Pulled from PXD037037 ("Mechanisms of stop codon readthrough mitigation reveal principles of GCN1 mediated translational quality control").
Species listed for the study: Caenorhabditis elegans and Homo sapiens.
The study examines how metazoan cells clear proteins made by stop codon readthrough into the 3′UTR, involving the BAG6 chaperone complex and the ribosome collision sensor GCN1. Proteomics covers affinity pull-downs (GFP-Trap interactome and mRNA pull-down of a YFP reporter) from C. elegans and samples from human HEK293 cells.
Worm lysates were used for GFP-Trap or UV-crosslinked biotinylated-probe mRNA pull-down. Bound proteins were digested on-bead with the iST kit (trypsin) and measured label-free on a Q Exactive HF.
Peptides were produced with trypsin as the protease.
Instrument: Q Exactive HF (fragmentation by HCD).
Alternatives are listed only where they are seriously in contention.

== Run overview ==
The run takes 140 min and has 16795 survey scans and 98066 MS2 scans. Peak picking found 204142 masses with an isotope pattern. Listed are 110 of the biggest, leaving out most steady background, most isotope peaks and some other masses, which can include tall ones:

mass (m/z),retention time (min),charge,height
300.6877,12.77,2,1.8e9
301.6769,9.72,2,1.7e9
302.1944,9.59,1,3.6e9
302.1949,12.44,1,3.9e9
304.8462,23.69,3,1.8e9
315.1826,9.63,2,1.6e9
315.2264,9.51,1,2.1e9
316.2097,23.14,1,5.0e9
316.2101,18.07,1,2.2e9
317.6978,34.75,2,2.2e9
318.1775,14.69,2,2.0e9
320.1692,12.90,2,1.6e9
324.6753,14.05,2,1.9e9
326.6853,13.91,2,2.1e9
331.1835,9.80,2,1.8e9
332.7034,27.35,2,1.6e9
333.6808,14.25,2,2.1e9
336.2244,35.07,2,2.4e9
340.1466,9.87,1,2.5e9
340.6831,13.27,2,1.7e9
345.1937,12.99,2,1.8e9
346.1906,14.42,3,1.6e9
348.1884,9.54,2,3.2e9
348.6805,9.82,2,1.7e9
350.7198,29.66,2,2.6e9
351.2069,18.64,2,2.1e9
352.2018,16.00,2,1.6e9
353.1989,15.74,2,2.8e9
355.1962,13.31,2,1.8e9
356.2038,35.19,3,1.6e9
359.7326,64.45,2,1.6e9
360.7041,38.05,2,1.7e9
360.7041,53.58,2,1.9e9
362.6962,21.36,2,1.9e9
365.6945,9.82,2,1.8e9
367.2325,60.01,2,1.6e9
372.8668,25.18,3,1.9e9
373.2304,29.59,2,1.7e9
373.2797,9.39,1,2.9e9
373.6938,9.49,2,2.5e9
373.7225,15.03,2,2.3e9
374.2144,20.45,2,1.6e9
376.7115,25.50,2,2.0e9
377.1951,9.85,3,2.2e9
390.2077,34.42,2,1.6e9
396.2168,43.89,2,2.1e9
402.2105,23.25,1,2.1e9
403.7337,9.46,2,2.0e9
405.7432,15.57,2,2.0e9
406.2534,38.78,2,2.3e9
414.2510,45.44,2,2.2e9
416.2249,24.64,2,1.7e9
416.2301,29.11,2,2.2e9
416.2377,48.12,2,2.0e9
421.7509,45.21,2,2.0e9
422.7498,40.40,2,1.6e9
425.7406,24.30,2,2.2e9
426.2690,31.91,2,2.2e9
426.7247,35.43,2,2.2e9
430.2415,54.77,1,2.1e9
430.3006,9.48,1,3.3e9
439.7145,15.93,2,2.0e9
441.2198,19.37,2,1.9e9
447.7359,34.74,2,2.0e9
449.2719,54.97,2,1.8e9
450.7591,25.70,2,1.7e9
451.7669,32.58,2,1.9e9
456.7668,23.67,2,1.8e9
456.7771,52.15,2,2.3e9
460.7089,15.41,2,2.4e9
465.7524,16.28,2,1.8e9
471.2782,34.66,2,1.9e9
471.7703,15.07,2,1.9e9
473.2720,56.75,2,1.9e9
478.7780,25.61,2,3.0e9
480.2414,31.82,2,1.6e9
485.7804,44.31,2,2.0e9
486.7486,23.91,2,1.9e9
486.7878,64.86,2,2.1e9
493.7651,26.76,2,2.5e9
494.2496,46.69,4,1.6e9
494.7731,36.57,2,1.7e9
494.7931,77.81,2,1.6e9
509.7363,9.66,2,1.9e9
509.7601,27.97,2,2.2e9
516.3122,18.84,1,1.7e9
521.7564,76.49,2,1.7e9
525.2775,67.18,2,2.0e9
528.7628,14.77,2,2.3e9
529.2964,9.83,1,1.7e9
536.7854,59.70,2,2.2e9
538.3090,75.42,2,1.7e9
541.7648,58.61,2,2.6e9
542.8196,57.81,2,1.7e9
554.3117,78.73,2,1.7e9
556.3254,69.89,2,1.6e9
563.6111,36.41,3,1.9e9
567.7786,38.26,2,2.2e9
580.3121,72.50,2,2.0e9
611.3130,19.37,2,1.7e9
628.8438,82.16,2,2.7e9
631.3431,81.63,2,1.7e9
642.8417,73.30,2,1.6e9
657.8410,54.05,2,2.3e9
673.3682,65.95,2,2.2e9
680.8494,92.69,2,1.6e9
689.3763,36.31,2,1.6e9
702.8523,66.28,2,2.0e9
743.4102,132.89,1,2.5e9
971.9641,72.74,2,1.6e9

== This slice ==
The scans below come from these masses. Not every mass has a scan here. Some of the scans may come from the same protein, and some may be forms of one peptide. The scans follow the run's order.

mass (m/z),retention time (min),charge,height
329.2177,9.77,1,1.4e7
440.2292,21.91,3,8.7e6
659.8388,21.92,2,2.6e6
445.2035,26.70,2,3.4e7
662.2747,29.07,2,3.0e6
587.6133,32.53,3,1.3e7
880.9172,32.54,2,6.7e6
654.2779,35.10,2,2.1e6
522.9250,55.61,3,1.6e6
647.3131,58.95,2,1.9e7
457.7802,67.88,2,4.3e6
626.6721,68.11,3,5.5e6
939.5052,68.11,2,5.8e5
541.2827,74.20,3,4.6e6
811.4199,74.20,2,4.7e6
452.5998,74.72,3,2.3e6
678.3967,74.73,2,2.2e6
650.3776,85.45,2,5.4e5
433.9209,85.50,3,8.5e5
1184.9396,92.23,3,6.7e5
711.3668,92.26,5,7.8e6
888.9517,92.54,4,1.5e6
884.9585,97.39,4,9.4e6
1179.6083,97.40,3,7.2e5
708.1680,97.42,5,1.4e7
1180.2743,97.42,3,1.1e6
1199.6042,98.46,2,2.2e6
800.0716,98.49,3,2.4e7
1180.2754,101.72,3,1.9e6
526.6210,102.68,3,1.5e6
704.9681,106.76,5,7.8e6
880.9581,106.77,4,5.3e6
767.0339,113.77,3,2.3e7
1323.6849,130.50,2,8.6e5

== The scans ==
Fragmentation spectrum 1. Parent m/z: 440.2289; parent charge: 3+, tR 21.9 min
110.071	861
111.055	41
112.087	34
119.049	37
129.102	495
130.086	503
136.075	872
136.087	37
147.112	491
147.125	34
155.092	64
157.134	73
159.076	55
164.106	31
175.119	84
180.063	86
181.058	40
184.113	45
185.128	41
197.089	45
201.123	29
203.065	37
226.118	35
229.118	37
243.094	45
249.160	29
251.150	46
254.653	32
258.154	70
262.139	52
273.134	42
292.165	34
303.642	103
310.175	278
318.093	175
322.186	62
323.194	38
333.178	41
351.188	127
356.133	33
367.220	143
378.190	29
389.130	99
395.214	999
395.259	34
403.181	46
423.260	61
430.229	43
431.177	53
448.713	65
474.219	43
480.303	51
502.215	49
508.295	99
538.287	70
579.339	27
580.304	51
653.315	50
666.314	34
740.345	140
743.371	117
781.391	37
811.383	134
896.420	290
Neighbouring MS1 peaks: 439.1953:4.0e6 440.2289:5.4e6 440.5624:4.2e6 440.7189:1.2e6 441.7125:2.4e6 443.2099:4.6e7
Peptide candidates: {"RTHLASDDLYK": "99%"}
Source protein: Ribosome production factor 2 homolog (RPF2, Q9H7B2, Homo sapiens)
Peak identities:
- 395.214: b3
- 136.075: imm Y
- 110.071: imm H
- 130.086: y1-NH3
- 129.102: y1-H2O
- 147.112: y1
- 896.420: b8
- 310.175: y2
- 318.093: SDD internal
- 367.220: a3
- 740.345: y6
- 811.383: y7
- 508.295: b4
- 389.130: ASDD internal
- 157.134: LA-CO internal
- 258.154: b2
- 538.287: y4
- 448.713: b8++
- 322.186: HLA internal
- 423.260: y3
- 159.076: AS internal
- 431.177: SDDL internal
- 480.303: a4
- 653.315: y5
- 251.150: HL internal
- 185.128: LA internal
- 229.118: DL internal
- 781.391: b7
- 203.065: SD internal
- 112.087: imm R-NH3
- 292.165: y2-H2O
- 254.653: b4++
- 201.123: DL-CO internal
- 378.190: b3-NH3
- 579.339: b5

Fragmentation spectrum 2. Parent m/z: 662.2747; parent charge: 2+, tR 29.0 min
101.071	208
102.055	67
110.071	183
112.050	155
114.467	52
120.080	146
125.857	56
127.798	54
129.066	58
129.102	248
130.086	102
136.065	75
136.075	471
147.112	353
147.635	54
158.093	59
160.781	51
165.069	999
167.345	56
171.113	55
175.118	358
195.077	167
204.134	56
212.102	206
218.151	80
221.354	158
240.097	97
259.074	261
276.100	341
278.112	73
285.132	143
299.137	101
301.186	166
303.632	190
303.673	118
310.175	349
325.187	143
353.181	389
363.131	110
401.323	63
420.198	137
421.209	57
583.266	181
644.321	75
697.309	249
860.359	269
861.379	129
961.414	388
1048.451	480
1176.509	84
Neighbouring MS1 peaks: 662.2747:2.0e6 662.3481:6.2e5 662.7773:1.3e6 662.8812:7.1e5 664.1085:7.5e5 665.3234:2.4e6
Peptide candidates: {"M(+15.99)QSTYNYNMR": "99%"}
Source protein: Double-stranded RNA-binding protein Staufen homolog 1 (STAU1, O95793, Homo sapiens)
Peak identities:
- 1048.451: y8
- 136.075: imm Y
- 961.414: y7
- 175.118: y1
- 276.100: b2
- 860.359: y6
- 259.074: b2-NH3
- 697.309: y5
- 101.071: imm Q
- 212.102: b2-CH4SO
- 583.266: y4
- 420.198: y3
- 363.131: b3
- 1176.509: y9
- 158.093: y1-NH3

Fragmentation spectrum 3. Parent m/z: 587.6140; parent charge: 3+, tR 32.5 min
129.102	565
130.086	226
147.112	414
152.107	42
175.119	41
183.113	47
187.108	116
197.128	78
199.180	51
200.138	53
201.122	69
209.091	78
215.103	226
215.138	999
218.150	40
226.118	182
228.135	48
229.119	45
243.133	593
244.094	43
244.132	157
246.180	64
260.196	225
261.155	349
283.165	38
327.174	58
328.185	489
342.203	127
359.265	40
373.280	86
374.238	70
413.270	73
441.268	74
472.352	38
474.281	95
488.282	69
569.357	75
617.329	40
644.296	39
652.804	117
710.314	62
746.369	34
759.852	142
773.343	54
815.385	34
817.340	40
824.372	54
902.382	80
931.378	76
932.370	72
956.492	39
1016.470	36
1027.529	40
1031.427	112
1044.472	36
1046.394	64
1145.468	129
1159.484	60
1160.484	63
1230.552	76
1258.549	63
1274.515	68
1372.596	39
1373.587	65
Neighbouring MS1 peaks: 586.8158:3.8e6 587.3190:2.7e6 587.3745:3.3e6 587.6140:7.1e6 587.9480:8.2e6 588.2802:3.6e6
Peptide candidates: {"LEVN(+0.98)GRESEEENLNK": "98%"}
Source protein: Double-stranded RNA-binding protein Staufen homolog 1 (STAU1, O95793, Homo sapiens)
Peak identities:
- 215.138: a2
- 243.133: b2
- 129.102: y1-H2O
- 147.112: y1
- 261.155: y2
- 130.086: y1-NH3
- 215.103: VN(+0.98) internal
- 759.852: y13++
- 342.203: b3
- 652.804: y11++
- 187.108: VN(+0.98)-CO internal
- 1230.552: y10-NH3
- 374.238: y3
- 201.122: EV-CO internal
- 488.282: y4
- 710.314: y12++
- 824.372: y14++
- 200.138: NL-CO internal
- 228.135: NL internal
- 229.119: EV internal
- 244.094: EN internal
- 617.329: y5
- 644.296: y11-NH3++
- 746.369: y6

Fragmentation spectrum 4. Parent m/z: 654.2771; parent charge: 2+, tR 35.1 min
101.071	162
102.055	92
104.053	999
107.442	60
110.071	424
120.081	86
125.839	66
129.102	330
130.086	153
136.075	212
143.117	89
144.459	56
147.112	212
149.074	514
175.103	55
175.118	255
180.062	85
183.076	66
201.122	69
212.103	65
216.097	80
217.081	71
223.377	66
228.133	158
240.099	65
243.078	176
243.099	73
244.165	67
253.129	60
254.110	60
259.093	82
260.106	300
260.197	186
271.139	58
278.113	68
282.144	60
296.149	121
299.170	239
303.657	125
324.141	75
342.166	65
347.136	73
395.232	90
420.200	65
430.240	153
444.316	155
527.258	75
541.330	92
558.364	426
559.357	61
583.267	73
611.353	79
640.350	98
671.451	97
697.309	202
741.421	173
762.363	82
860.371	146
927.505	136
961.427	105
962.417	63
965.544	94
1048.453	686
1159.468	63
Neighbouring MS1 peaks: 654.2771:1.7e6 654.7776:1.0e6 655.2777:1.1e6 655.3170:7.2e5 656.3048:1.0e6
Compared with scan 2, this peptide measures about 16.00 Da lighter. Recurring here: scan 2's y1, y3, y4, y5, y6, y7 and y8. Shifted by that mass: that scan's b2 to 260.106, b3 to 347.136.
Peptide candidates: {"MQSTYNYNMR": "99%"}
Source protein: Double-stranded RNA-binding protein Staufen homolog 1 (STAU1, O95793, Homo sapiens)
Peak identities:
- 104.053: imm M
- 1048.453: y8
- 260.106: b2
- 175.118: y1
- 136.075: imm Y
- 697.309: y5
- 243.078: b2-NH3
- 101.071: imm Q
- 860.371: y6
- 961.427: y7
- 347.136: b3
- 583.267: y4
- 420.200: y3
- 1159.468: y9-NH3

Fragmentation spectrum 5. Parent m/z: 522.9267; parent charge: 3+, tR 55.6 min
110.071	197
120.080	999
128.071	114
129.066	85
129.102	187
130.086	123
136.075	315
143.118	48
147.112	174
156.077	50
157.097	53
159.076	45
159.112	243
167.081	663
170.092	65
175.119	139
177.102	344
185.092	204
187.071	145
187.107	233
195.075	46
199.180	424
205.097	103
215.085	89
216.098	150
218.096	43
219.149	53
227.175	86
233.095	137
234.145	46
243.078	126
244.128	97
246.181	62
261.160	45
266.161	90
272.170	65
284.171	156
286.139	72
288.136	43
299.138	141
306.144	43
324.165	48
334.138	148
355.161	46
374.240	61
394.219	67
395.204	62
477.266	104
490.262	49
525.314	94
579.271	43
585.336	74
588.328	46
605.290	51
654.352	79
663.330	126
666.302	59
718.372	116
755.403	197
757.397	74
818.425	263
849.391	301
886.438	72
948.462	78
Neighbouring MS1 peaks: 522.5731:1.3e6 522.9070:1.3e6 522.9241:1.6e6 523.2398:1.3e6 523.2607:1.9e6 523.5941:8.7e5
Peptide candidates: {"VSVGEFVGEGEGK(+58.01)SK": "75%"}
Source protein: Double-stranded RNA-binding protein Staufen homolog 1 (STAU1, O95793, Homo sapiens), if the peptide is right
Peak identities:
- 120.080: imm F
- 849.391: y8
- 159.112: a2
- 187.107: b2
- 129.102: y1-H2O
- 147.112: y1
- 334.138: GEF internal
- 663.330: y6
- 130.086: y1-NH3
- 718.372: b7
- 477.266: y4
- 244.128: SVG internal
- 948.462: y9
- 286.139: VGE internal
- 234.145: y2

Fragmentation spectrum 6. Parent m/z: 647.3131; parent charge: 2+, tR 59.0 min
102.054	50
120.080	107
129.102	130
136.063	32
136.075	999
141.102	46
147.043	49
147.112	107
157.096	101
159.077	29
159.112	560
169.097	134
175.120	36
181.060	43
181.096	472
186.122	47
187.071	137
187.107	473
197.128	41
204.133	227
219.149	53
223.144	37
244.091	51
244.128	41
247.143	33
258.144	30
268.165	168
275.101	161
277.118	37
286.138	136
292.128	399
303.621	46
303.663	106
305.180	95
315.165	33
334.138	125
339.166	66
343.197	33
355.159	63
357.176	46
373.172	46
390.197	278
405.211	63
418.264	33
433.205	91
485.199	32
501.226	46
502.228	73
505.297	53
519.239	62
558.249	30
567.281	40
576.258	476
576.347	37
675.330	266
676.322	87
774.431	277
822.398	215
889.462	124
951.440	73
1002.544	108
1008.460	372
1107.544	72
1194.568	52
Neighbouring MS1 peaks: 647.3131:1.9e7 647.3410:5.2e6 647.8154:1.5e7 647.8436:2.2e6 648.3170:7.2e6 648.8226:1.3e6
Peptide candidates: {"VSVGEFVGEGEGK": "90%"}
Source protein: Double-stranded RNA-binding protein Staufen homolog 1 (STAU1, O95793, Homo sapiens)
Peak identities:
- 159.112: a2
- 576.258: y6
- 187.107: b2
- 1008.460: y10
- 390.197: y4
- 675.330: y7
- 204.133: y2
- 822.398: y8
- 268.165: b3-H2O
- 187.071: GE internal
- 286.138: VGE internal
- 169.097: b2-H2O
- 129.102: y1-H2O
- 334.138: GEF internal
- 120.080: imm F
- 147.112: y1
- 157.096: VG internal
- 433.205: VGEF internal
- 951.440: y9
- 519.239: y5
- 219.149: FV-CO internal
- 1194.568: y12
- 244.091: GEG internal
- 102.054: imm E
- 186.122: y2-H2O
- 373.172: y4-NH3
- 501.226: y5-H2O
- 244.128: SVG internal
- 277.118: EF internal
- 343.197: b4
- 247.143: FV internal
- 315.165: y3-H2O
- 558.249: y6-H2O
- 159.077: GE-CO internal
Probable co-eluting peptide: YQLDPTASISAK, charge 2, m/z 647.34; its peaks: b2 292.128, y3 305.180, b3 405.211, y4 418.264, y5 505.297, y8 774.431, y9 889.462, y10 1002.544

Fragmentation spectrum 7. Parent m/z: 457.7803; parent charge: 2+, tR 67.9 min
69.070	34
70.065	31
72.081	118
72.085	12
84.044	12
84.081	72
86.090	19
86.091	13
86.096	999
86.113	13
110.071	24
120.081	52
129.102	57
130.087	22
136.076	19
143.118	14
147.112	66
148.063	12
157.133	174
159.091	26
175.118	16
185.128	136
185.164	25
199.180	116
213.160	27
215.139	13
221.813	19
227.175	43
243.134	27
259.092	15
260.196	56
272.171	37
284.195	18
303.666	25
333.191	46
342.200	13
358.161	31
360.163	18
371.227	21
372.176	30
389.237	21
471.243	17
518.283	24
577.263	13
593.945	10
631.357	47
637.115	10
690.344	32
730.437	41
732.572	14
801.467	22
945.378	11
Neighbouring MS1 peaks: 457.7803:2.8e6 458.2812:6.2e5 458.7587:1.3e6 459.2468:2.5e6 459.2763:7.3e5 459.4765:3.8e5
Peptide candidates: {"IAVLEELK": "99%"}
Source protein: Double-stranded RNA-binding protein Staufen homolog 1 (STAU1, O95793, Homo sapiens)
Peak identities:
- 86.096: imm L/I
- 157.133: a2
- 185.128: b2
- 72.081: imm V
- 84.081: imm K-NH3
- 147.112: y1
- 129.102: y1-H2O
- 260.196: y2
- 631.357: y5
- 730.437: y6
- 372.176: LEE internal
- 243.134: LE internal
- 213.160: VL internal
- 185.164: VL-CO internal
- 518.283: y4
- 130.087: y1-NH3
- 801.467: y7
- 371.227: y3-H2O
- 389.237: y3
- 284.195: b3
- 471.243: VLEE internal
- 259.092: EE internal
- 342.200: VLE internal
- 215.139: LE-CO internal
- 84.044: imm E-H2O

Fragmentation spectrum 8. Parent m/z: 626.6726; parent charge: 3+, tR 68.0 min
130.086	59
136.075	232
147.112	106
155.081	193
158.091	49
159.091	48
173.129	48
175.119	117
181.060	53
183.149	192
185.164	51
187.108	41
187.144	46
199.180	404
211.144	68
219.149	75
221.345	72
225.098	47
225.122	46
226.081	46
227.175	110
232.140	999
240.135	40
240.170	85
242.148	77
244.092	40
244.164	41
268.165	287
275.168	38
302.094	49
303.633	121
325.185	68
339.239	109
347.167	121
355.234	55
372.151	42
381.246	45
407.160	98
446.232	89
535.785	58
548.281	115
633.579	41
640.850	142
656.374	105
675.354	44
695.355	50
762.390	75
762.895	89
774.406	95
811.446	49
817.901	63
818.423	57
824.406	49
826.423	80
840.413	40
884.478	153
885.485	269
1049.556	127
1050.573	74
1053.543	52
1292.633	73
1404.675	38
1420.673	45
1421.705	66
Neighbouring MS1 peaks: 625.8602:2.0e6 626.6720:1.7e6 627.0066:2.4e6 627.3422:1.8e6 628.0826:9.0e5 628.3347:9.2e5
Peptide candidates: {"ILQNEPLPERLEVN(+0.98)GR": "99%"}
Source protein: Double-stranded RNA-binding protein Staufen homolog 1 (STAU1, O95793, Homo sapiens)
Peak identities:
- 232.140: y2
- 199.180: a2
- 640.850: y11++
- 347.167: y3
- 175.119: y1
- 227.175: b2
- 446.232: y4
- 762.895: y13++ isotope
- 826.423: y14++
- 762.390: y13++
- 817.901: y14-NH3++
- 535.785: y9++
- 355.234: b3
- 158.091: y1-NH3
- 372.151: QNE internal

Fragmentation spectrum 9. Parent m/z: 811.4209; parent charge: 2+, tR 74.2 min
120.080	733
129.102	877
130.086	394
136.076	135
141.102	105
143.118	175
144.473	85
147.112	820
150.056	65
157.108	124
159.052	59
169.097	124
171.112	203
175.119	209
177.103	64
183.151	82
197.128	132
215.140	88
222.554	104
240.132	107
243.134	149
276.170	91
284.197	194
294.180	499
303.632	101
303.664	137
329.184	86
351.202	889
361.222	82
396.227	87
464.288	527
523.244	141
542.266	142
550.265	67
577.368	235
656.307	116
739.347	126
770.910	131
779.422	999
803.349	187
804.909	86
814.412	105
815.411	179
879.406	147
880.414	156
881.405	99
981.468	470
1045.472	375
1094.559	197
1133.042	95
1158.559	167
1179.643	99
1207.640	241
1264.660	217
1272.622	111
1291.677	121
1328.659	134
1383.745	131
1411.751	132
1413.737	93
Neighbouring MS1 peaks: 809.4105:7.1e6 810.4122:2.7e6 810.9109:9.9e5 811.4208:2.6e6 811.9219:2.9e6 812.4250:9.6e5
Peptide candidates: {"RNAAENM(+15.99)LEILGFK": "99%"}
Source protein: Double-stranded RNA-binding protein Staufen homolog 1 (STAU1, O95793, Homo sapiens)
Peak identities:
- 779.422: prec-CH4SO++
- 351.202: y3
- 129.102: y1-H2O
- 147.112: y1
- 120.080: imm F
- 464.288: y4
- 294.180: y2
- 981.468: b9-CH4SO
- 130.086: y1-NH3
- 1045.472: b9
- 1207.640: b11-CH4SO
- 577.368: y5
- 1264.660: b12-CH4SO
- 171.112: LG internal
- 1094.559: b10-CH4SO
- 284.197: ILG internal
- 803.349: b7
- 143.118: LG-CO internal
- 1158.559: b10
- 243.134: LE internal
- 542.266: b5
- 523.244: b9++
- 1328.659: b12
- 739.347: b7-CH4SO
- 656.307: b6
- 276.170: y2-H2O
- 215.140: LE-CO internal

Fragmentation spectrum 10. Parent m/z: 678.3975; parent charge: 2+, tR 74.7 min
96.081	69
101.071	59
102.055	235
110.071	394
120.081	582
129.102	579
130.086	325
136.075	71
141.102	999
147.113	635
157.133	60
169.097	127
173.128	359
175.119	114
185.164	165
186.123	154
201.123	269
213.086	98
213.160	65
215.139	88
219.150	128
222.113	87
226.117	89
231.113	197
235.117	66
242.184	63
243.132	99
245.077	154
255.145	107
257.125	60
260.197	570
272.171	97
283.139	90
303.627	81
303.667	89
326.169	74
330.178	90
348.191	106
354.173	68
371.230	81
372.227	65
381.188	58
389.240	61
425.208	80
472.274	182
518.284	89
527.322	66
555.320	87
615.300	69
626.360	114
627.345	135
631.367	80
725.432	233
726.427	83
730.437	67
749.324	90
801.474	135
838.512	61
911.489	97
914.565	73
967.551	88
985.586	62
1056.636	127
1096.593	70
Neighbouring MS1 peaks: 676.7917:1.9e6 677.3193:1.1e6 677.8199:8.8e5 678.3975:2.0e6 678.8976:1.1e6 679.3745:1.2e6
Compared with scan 7, the neutral mass is about 441.23 Da heavier. Recurring here: scan 7's y1, y2, y3, y4, y5, y6 and y7. Moved by the same mass: scan 7's b2 to 626.360 (b6 here), b3 to 725.432 (b7 here).
Peptide candidates: {"K(+57.02)NAAIAVLEELK": "90%"}
Source protein: Double-stranded RNA-binding protein Staufen homolog 1 (STAU1, O95793, Homo sapiens)
Peak identities:
- 147.113: y1
- 129.102: y1-H2O
- 260.197: y2
- 130.086: y1-NH3
- 102.055: imm E
- 725.432: b7
- 801.474: y7
- 1056.636: y10
- 626.360: b6
- 272.171: a2
- 283.139: b2-NH3
- 518.284: y4
- 967.551: b9
- 555.320: b5
- 371.230: y3-H2O
- 631.367: y5
- 425.208: b4-NH3
- 914.565: y8
- 1096.593: b10
- 354.173: b3-NH3
- 730.437: y6
- 985.586: y9
- 838.512: b8
- 389.240: y3
- 257.125: NAA internal

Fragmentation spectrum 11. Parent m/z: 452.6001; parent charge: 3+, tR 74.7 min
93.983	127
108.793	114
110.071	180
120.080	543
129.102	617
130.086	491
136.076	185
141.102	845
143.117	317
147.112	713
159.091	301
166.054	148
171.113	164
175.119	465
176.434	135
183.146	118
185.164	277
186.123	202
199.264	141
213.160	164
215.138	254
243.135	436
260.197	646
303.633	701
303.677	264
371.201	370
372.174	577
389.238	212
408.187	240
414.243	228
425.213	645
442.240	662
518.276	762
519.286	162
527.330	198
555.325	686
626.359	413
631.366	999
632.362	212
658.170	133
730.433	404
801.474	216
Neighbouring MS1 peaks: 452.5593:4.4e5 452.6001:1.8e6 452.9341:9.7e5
Peptide candidates: {"K(+57.02)NAAIAVLEELK": "45%", "(+57.02)-KNAAIAVLEELK": "40%"}
The fragments leave the site open.
Source protein: Double-stranded RNA-binding protein Staufen homolog 1 (STAU1, O95793, Homo sapiens)
Peak identities under the best match:
- 631.366: y5
- 518.276: y4
- 147.112: y1
- 555.325: b5
- 442.240: b4
- 260.197: y2
- 425.213: b4-NH3
- 129.102: y1-H2O
- 372.174: LEE internal
- 130.086: y1-NH3
- 243.135: LE internal
- 626.359: b6
- 730.433: y6
- 371.201: b3
- 143.117: AV-CO internal
- 185.164: VL-CO internal
- 215.138: LE-CO internal
- 414.243: a4
- 801.474: y7
- 389.238: y3
- 527.330: a5
- 213.160: VL internal
- 171.113: AV internal

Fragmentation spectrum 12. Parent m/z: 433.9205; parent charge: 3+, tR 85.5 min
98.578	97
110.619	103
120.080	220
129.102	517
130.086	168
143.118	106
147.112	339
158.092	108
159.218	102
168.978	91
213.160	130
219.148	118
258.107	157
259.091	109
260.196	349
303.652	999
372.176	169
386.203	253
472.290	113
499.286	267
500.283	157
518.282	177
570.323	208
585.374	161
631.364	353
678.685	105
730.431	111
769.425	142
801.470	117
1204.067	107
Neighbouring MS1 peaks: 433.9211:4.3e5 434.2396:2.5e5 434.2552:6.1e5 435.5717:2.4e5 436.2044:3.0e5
Against scan 10, the neutral mass is about 56.04 Da lighter. Shared peaks include that scan's y1, y2, y4, y5, y6 and y7. Shifted by that mass: that scan's b5 to 499.286, b6 to 570.323.
Peptide candidates: {"KN(+0.98)AAIAVLEELK": "95%"}
Source protein: Double-stranded RNA-binding protein Staufen homolog 1 (STAU1, O95793, Homo sapiens)
Peak identities:
- 129.102: y1-H2O
- 631.364: y5
- 260.196: y2
- 147.112: y1
- 499.286: b5
- 386.203: b4
- 570.323: b6
- 518.282: y4
- 372.176: LEE internal
- 130.086: y1-NH3
- 258.107: N(+0.98)AA internal
- 801.470: y7
- 730.431: y6

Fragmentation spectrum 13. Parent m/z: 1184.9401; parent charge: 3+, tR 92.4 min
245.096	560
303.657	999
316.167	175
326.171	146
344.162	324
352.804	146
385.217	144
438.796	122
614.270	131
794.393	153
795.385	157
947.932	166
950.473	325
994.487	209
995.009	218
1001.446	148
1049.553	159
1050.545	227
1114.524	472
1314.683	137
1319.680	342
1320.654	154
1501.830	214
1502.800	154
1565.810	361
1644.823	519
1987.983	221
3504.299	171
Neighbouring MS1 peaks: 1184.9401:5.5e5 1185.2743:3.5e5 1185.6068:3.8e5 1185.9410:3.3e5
Peptide candidates: {"M(+15.99)PYLSHQQLPAGILPM(+15.99)VPEVAQAVGVSQGHHTK": "90%"}
Source protein: Double-stranded RNA-binding protein Staufen homolog 1 (STAU1, O95793, Homo sapiens)
Peak identities:
- 245.096: b2
- 1644.823: y16
- 1114.524: b9
- 1565.810: b14
- 1319.680: y13
- 950.473: y9
- 344.162: PM(+15.99)V internal
- 1987.983: y19
- 995.009: b18-NH3++
- 994.487: y19++
- 1049.553: y10
- 794.393: y7
- 1001.446: b8
- 326.171: VPE internal
- 385.217: y3

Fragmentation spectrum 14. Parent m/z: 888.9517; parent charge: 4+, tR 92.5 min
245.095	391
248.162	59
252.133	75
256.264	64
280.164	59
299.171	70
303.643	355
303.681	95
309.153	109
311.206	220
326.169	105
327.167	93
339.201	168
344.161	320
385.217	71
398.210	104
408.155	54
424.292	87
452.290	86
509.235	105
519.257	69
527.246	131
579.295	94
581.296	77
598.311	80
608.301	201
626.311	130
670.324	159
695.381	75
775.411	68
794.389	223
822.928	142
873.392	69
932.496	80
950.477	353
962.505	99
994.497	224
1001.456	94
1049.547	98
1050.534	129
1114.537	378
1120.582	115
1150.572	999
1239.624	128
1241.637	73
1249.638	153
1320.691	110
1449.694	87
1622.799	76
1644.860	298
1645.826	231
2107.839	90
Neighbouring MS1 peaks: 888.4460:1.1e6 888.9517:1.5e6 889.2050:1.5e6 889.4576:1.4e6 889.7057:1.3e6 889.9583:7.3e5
The same neutral mass as scan 13, at another charge and at about the same time. The peaks in common include scan 13's b2, b8, b9, y3, y7, y9, y10 and y19++.
Peptide candidates: {"M(+15.99)PYLSHQQLPAGILPM(+15.99)VPEVAQAVGVSQGHHTK": "90%"}
Source protein: Double-stranded RNA-binding protein Staufen homolog 1 (STAU1, O95793, Homo sapiens)
Peak identities:
- 245.095: b2
- 1114.537: b9
- 950.477: y9
- 344.161: b3-CH4SO
- 1644.860: y16
- 1645.826: b15-NH3
- 994.497: y19++
- 794.389: y7
- 339.201: QLP internal
- 670.324: b12++
- 822.928: y16++
- 1050.534: b9-CH4SO
- 1120.582: y11
- 326.169: VPE internal
- 962.505: y19-CH4SO++
- 1049.547: y10
- 579.295: y5
- 1001.456: b8
- 385.217: y3
- 299.171: VAQ internal
- 873.392: b7
- 248.162: y2
- 408.155: b3

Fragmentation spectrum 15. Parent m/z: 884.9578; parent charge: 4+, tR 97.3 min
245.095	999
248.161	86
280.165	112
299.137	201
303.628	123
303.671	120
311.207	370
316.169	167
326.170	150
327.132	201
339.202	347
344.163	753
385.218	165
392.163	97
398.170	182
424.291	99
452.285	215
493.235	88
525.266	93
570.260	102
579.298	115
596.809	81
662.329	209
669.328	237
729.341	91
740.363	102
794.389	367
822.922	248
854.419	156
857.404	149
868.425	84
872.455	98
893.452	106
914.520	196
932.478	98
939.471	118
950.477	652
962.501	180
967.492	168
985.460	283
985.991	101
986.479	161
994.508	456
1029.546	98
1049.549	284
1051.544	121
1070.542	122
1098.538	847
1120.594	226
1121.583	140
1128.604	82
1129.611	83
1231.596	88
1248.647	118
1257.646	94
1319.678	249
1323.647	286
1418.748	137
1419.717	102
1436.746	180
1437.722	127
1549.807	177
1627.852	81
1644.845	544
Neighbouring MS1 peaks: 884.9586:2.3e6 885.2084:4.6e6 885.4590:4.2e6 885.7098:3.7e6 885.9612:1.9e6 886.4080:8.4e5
Against scan 14, this peptide measures about 15.98 Da lighter. The peaks in common include scan 14's y5, y7, y9, y10, y11, y16, y16++ and y19++. Shifted by that mass, divided by the ion's charge: that scan's b7 to 857.404, b8 to 985.460, b9 to 1098.538, b12++ to 662.329.
Peptide candidates: {"MPYLSHQQLPAGILPM(+15.99)VPEVAQAVGVSQGHHTK": "99%"}
Source protein: Double-stranded RNA-binding protein Staufen homolog 1 (STAU1, O95793, Homo sapiens)
Peak identities:
- 245.095: PM(+15.99) internal
- 1098.538: b9
- 344.163: PM(+15.99)V internal
- 950.477: y9
- 1644.845: y16
- 994.508: y19++
- 794.389: y7
- 339.202: QLP internal
- 1323.647: b12
- 1049.549: y10
- 985.460: b8
- 1319.678: y13
- 822.922: y16++
- 669.328: PM(+15.99)VPEV internal
- 1120.594: y11
- 452.285: PAGIL internal
- 662.329: b12++
- 962.501: y19-CH4SO++
- 1436.746: b13
- 1549.807: b14
- 385.218: y3
- 326.170: VPE internal
- 857.404: b7
- 1418.748: y14
- 1070.542: a9
- 1051.544: b30+++
- 1248.647: y12
- 579.298: y5
- 893.452: y8
- 1419.717: b13-NH3
- 570.260: PM(+15.99)VPE internal
- 985.991: y19-NH3++
- 872.455: y17++
- 932.478: y9-H2O
- 392.163: b3
- 525.266: PEVAQ internal
- 729.341: b6
- 493.235: b8++
- 1231.596: y12-NH3
- 248.161: y2

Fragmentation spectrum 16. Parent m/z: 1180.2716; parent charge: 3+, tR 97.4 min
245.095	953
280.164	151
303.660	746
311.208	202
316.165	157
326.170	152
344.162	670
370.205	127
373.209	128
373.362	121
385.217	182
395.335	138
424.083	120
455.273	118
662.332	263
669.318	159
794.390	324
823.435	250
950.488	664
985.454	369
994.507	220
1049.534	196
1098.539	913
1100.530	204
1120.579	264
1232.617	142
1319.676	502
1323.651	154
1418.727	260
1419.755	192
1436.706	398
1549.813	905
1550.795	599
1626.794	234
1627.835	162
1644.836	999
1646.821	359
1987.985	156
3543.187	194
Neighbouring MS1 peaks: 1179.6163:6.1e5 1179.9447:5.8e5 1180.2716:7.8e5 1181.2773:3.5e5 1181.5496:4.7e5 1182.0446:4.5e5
Peptide candidates: {"MPYLSHQQLPAGILPM(+15.99)VPEVAQAVGVSQGHHTK as its M+2 isotope": "90%"}
Source protein: Double-stranded RNA-binding protein Staufen homolog 1 (STAU1, O95793, Homo sapiens)
Peak identities:
- 1644.836: y16
- 245.095: PM(+15.99) internal
- 1098.539: b9
- 1549.813: b14
- 344.162: PM(+15.99)V internal
- 950.488: y9
- 1319.676: y13
- 985.454: b8
- 794.390: y7
- 1120.579: y11
- 662.332: b12++
- 1418.727: y14
- 994.507: y19++
- 1049.534: y10
- 385.217: y3
- 1627.835: y16-NH3
- 1987.985: y19
- 1323.651: b12
- 326.170: VPE internal
- 370.205: QQL internal

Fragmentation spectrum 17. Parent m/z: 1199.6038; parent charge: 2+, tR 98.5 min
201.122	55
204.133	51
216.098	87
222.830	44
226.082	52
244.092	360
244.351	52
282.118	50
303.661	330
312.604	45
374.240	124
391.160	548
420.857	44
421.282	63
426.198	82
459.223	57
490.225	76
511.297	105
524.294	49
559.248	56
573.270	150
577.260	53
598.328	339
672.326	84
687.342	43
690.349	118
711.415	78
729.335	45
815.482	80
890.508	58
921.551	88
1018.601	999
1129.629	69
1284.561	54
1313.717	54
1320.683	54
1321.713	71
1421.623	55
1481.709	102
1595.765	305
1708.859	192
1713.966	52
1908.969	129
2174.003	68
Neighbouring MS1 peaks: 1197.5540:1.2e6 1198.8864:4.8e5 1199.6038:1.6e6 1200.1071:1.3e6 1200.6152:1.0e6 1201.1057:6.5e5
Peptide candidates: {"NEFVSLINC(+57.02)SSQ(+0.98)PPLISHGIGK": "75%", "NEFVSLIN(+0.98)C(+57.02)SSQPPLISHGIGK": "20%"}
The fragments leave the site open.
Source protein: Double-stranded RNA-binding protein Staufen homolog 1 (STAU1, O95793, Homo sapiens)
Peak identities under the best match:
- 1018.601: y10
- 391.160: b3
- 244.092: b2
- 598.328: y6
- 1595.765: y15
- 1708.859: y16
- 1908.969: y18
- 374.240: y4
- 690.349: b6
- 511.297: y5
- 921.551: y9
- 216.098: a2
- 672.326: b6-H2O
- 711.415: y7
- 490.225: b4
- 1321.713: y13
- 1129.629: y11-H2O
- 421.282: PPLI internal
- 559.248: b5-H2O
- 201.122: SL internal
- 577.260: b5
- 226.082: b2-H2O
- 204.133: y2
- 282.118: SHG internal

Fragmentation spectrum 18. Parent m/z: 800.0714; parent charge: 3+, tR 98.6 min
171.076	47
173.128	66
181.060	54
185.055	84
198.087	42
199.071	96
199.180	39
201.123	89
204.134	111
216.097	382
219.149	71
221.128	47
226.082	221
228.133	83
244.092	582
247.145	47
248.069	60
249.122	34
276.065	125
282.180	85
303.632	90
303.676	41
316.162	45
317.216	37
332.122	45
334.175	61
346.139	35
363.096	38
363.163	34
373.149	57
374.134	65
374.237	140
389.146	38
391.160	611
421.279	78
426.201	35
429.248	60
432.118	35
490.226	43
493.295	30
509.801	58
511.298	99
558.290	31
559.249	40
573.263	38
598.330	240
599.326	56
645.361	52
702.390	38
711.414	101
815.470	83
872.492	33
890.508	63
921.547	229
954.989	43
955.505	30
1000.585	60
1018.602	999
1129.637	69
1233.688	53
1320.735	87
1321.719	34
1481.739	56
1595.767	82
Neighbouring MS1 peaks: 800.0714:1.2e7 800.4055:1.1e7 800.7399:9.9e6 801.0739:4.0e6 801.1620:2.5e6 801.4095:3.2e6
Peptide candidates: {"NEFVSLIN(+0.98)C(+57.02)SSQPPLISHGIGK": "75%", "NEFVSLINC(+57.02)SSQ(+0.98)PPLISHGIGK": "10%"}
The fragments leave the site open.
Source protein: Double-stranded RNA-binding protein Staufen homolog 1 (STAU1, O95793, Homo sapiens)
Peak identities under the best match:
- 1018.602: y10
- 391.160: b3
- 244.092: b2
- 216.097: a2
- 598.330: y6
- 921.547: y9
- 226.082: b2-H2O
- 374.237: y4
- 276.065: N(+0.98)C(+57.02) internal
- 204.134: y2
- 711.414: y7
- 511.298: y5
- 201.123: SL internal
- 1320.735: y13
- 228.133: GIG internal
- 1595.767: y15
- 421.279: PPLI internal
- 219.149: FV-CO internal
- 1129.637: y11-NH3
- 173.128: SL-CO internal
- 374.134: b3-NH3
- 334.175: FVS internal
- 248.069: C(+57.02)S internal
- 1000.585: y10-H2O
- 509.801: y10++
- 373.149: b3-H2O
- 1233.688: y12
- 247.145: FV internal
- 316.162: FVS-H2O internal
- 954.989: y18++
- 490.226: b4
- 559.249: b5-H2O
- 389.146: IN(+0.98)C(+57.02) internal
- 363.096: N(+0.98)C(+57.02)S internal
- 317.216: y3
- 363.163: a3

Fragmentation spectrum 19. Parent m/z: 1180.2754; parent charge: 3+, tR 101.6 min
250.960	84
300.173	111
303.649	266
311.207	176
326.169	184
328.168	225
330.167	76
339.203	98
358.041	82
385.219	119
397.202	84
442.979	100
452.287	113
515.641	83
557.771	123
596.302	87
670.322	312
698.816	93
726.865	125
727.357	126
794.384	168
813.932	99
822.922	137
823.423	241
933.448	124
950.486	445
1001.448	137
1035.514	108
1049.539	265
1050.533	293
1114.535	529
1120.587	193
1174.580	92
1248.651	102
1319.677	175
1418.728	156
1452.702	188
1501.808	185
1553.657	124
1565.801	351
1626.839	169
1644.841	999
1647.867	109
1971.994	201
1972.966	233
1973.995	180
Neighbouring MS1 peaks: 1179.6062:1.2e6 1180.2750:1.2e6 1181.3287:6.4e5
Peptide candidates: {"M(+15.99)PYLSHQQLPAGILPMVPEVAQAVGVSQGHHTK as its M+2 isotope": "90%"}
Source protein: Double-stranded RNA-binding protein Staufen homolog 1 (STAU1, O95793, Homo sapiens)
Peak identities:
- 1644.841: y16
- 1114.535: b9
- 950.486: y9
- 1565.801: b14
- 670.322: b12++
- 1050.533: b9-CH4SO
- 1049.539: y10
- 823.423: b15-NH3++
- 1972.966: b18-NH3
- 328.168: PMV internal
- 1971.994: y19
- 1120.587: y11
- 1452.702: b13
- 1501.808: b14-CH4SO
- 326.169: VPE internal
- 1319.677: y13
- 1626.839: y16-H2O
- 794.384: y7
- 1418.728: y14
- 822.922: y16++
- 1001.448: b8
- 726.865: b13++
- 933.448: y9-NH3
- 557.771: b9++
- 385.219: y3
- 452.287: PAGIL internal
- 1248.651: y12
- 813.932: y16-H2O++
- 339.203: QLP internal
- 596.302: PEVAQA internal

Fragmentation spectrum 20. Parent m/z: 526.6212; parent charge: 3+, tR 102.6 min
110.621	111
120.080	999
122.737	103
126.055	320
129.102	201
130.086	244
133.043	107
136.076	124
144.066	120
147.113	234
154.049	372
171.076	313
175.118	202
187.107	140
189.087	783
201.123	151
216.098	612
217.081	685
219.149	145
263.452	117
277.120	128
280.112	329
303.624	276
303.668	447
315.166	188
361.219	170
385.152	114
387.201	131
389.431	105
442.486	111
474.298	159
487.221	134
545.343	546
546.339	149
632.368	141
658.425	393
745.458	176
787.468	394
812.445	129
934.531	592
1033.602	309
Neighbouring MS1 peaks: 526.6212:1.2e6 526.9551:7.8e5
Peptide candidates: {"SEISQVFEIALK(+58.01)R": "75%"}
Source protein: Double-stranded RNA-binding protein Staufen homolog 1 (STAU1, O95793, Homo sapiens), if the peptide is right
Peak identities:
- 120.080: imm F
- 189.087: a2
- 217.081: b2
- 216.098: SQ internal
- 934.531: y7
- 545.343: y4
- 787.468: y6
- 658.425: y5
- 1033.602: y8
- 175.118: y1
- 315.166: SQV internal
- 361.219: y2
- 474.298: y3
- 201.123: IS internal
- 277.120: FE internal

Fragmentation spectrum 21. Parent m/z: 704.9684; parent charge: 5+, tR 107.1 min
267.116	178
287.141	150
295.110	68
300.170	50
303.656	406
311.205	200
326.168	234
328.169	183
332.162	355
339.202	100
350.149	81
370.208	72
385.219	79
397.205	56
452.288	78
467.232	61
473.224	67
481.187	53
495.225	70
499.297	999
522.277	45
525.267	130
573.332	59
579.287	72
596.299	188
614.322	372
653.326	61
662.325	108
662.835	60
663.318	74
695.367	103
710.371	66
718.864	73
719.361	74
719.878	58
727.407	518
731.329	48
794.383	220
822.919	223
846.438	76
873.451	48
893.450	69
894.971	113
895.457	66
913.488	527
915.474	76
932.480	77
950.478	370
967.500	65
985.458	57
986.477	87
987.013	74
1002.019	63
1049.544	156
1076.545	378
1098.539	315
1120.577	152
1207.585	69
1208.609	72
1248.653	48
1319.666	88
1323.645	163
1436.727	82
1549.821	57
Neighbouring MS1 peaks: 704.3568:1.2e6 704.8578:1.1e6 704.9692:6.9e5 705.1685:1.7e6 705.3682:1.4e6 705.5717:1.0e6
Against scan 15, the neutral mass is about 16.00 Da lighter. Shared peaks include scan 15's y7, y8, y9, y10, y11, y12, y13 and y16++.
Peptide candidates: {"MPYLSHQQLPAGILPMVPEVAQAVGVSQGHHTK": "90%"}
Source protein: Double-stranded RNA-binding protein Staufen homolog 1 (STAU1, O95793, Homo sapiens)
Peak identities:
- 950.478: y9
- 1098.539: b9
- 326.168: VPE internal
- 822.919: y16++
- 794.383: y7
- 596.299: PEVAQA internal
- 328.169: PMV internal
- 1323.645: b12
- 1049.544: y10
- 1120.577: y11
- 525.267: y10++
- 662.325: b12++
- 339.202: QLP internal
- 1319.666: y13
- 1436.727: b13
- 385.219: y3
- 932.480: y9-H2O
- 719.361: b13++ isotope
- 718.864: b13++
- 370.208: QQL internal
- 579.287: y5
- 893.450: y8
- 710.371: b13-NH3++
- 653.326: b12-H2O++
- 467.232: y9-NH3++
- 1549.821: b14
- 985.458: b8
- 397.205: PEVA internal
- 1248.653: y12
- 522.277: y4

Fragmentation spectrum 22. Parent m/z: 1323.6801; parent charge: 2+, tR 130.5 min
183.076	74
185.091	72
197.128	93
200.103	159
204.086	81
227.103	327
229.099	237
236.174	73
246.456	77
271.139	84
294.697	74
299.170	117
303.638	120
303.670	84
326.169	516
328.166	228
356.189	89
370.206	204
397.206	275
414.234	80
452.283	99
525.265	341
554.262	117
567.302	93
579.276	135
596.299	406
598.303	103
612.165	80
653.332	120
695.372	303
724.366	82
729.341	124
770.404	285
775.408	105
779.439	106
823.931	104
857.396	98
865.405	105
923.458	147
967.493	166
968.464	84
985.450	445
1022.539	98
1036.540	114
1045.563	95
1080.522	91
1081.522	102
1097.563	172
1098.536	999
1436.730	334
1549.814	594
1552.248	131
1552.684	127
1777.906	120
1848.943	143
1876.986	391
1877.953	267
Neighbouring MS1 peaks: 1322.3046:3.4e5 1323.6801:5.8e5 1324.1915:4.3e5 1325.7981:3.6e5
Compared with scan 21, this peptide measures about 874.46 Da lighter. Recurring here: that scan's b8, b9, b13 and b14.
Peptide candidates: {"MPYLSHQQLPAGILPMVPEVAQAVG": "90%"}
Source protein: Double-stranded RNA-binding protein Staufen homolog 1 (STAU1, O95793, Homo sapiens)
Peak identities:
- 1098.536: b9
- 1549.814: b14
- 326.169: VPE internal
- 985.450: b8
- 596.299: PEVAQA internal
- 1876.986: b17
- 525.265: PEVAQ internal
- 1436.730: b13
- 227.103: PE internal
- 770.404: y8
- 397.206: PEVA internal
- 229.099: b2
- 328.166: PMV internal
- 370.206: QQL internal
- 1097.563: y11
- 200.103: AQ internal
- 729.341: b6
- 653.332: PMVPEV internal
- 1777.906: b16
- 554.262: PMVPE internal
- 299.170: VAQ internal
- 775.408: b14++
- 823.931: b15++
- 1081.522: b9-NH3
- 452.283: PAGIL internal
- 857.396: b7
- 197.128: VP internal
- 1080.522: b9-H2O
- 356.189: y4-H2O
- 271.139: AQA internal

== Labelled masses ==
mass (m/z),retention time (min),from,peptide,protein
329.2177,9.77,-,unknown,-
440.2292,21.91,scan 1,RTHLASDDLYK,RPF2
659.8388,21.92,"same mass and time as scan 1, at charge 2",RTHLASDDLYK,RPF2
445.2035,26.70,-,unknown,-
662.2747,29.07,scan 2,M(+15.99)QSTYNYNMR,STAU1
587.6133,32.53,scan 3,LEVN(+0.98)GRESEEENLNK,STAU1
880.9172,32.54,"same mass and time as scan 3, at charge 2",LEVN(+0.98)GRESEEENLNK,STAU1
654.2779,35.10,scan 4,MQSTYNYNMR,STAU1
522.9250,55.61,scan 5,VSVGEFVGEGEGK(+58.01)SK (uncertain),"STAU1, if the peptide is right"
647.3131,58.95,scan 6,VSVGEFVGEGEGK,STAU1
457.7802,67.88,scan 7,IAVLEELK,STAU1
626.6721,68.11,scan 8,ILQNEPLPERLEVN(+0.98)GR,STAU1
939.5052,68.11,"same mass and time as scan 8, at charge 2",ILQNEPLPERLEVN(+0.98)GR,STAU1
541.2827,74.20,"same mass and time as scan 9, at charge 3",RNAAENM(+15.99)LEILGFK,STAU1
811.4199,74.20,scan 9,RNAAENM(+15.99)LEILGFK,STAU1
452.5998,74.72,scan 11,K(+57.02)NAAIAVLEELK (site uncertain),STAU1
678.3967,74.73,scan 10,K(+57.02)NAAIAVLEELK,STAU1
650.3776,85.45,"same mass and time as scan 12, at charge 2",KN(+0.98)AAIAVLEELK,STAU1
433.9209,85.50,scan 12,KN(+0.98)AAIAVLEELK,STAU1
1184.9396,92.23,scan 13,M(+15.99)PYLSHQQLPAGILPM(+15.99)VPEVAQAVGVSQGHHTK,STAU1
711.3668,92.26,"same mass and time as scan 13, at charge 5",M(+15.99)PYLSHQQLPAGILPM(+15.99)VPEVAQAVGVSQGHHTK,STAU1
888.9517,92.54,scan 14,M(+15.99)PYLSHQQLPAGILPM(+15.99)VPEVAQAVGVSQGHHTK,STAU1
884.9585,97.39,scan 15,MPYLSHQQLPAGILPM(+15.99)VPEVAQAVGVSQGHHTK,STAU1
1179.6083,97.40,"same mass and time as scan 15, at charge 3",MPYLSHQQLPAGILPM(+15.99)VPEVAQAVGVSQGHHTK,STAU1
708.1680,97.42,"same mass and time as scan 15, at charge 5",MPYLSHQQLPAGILPM(+15.99)VPEVAQAVGVSQGHHTK,STAU1
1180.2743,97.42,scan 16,MPYLSHQQLPAGILPM(+15.99)VPEVAQAVGVSQGHHTK as its M+2 isotope,STAU1
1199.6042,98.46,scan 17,NEFVSLINC(+57.02)SSQ(+0.98)PPLISHGIGK (site uncertain),STAU1
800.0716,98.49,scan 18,NEFVSLIN(+0.98)C(+57.02)SSQPPLISHGIGK (site uncertain),STAU1
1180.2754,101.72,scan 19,M(+15.99)PYLSHQQLPAGILPMVPEVAQAVGVSQGHHTK as its M+2 isotope,STAU1
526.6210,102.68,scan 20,SEISQVFEIALK(+58.01)R (uncertain),"STAU1, if the peptide is right"
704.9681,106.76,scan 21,MPYLSHQQLPAGILPMVPEVAQAVGVSQGHHTK,STAU1
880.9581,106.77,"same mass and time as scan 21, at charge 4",MPYLSHQQLPAGILPMVPEVAQAVGVSQGHHTK,STAU1
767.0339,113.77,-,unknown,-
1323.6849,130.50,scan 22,MPYLSHQQLPAGILPMVPEVAQAVG,STAU1

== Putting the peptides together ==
- Scans 2, 3, 4, 6, 7, 8, 9, 10, 11, 12, 13, 14, 15, 16, 17, 18, 19, 21 and 22: 10 peptides of Double-stranded RNA-binding protein Staufen homolog 1 (STAU1, O95793, Homo sapiens). These scans cover residues 99-108, 159-183, 220-232, 239-250, 342-355, 405-437 and 515-536 of its 577 residues. Scans 5 and 20 may belong here too.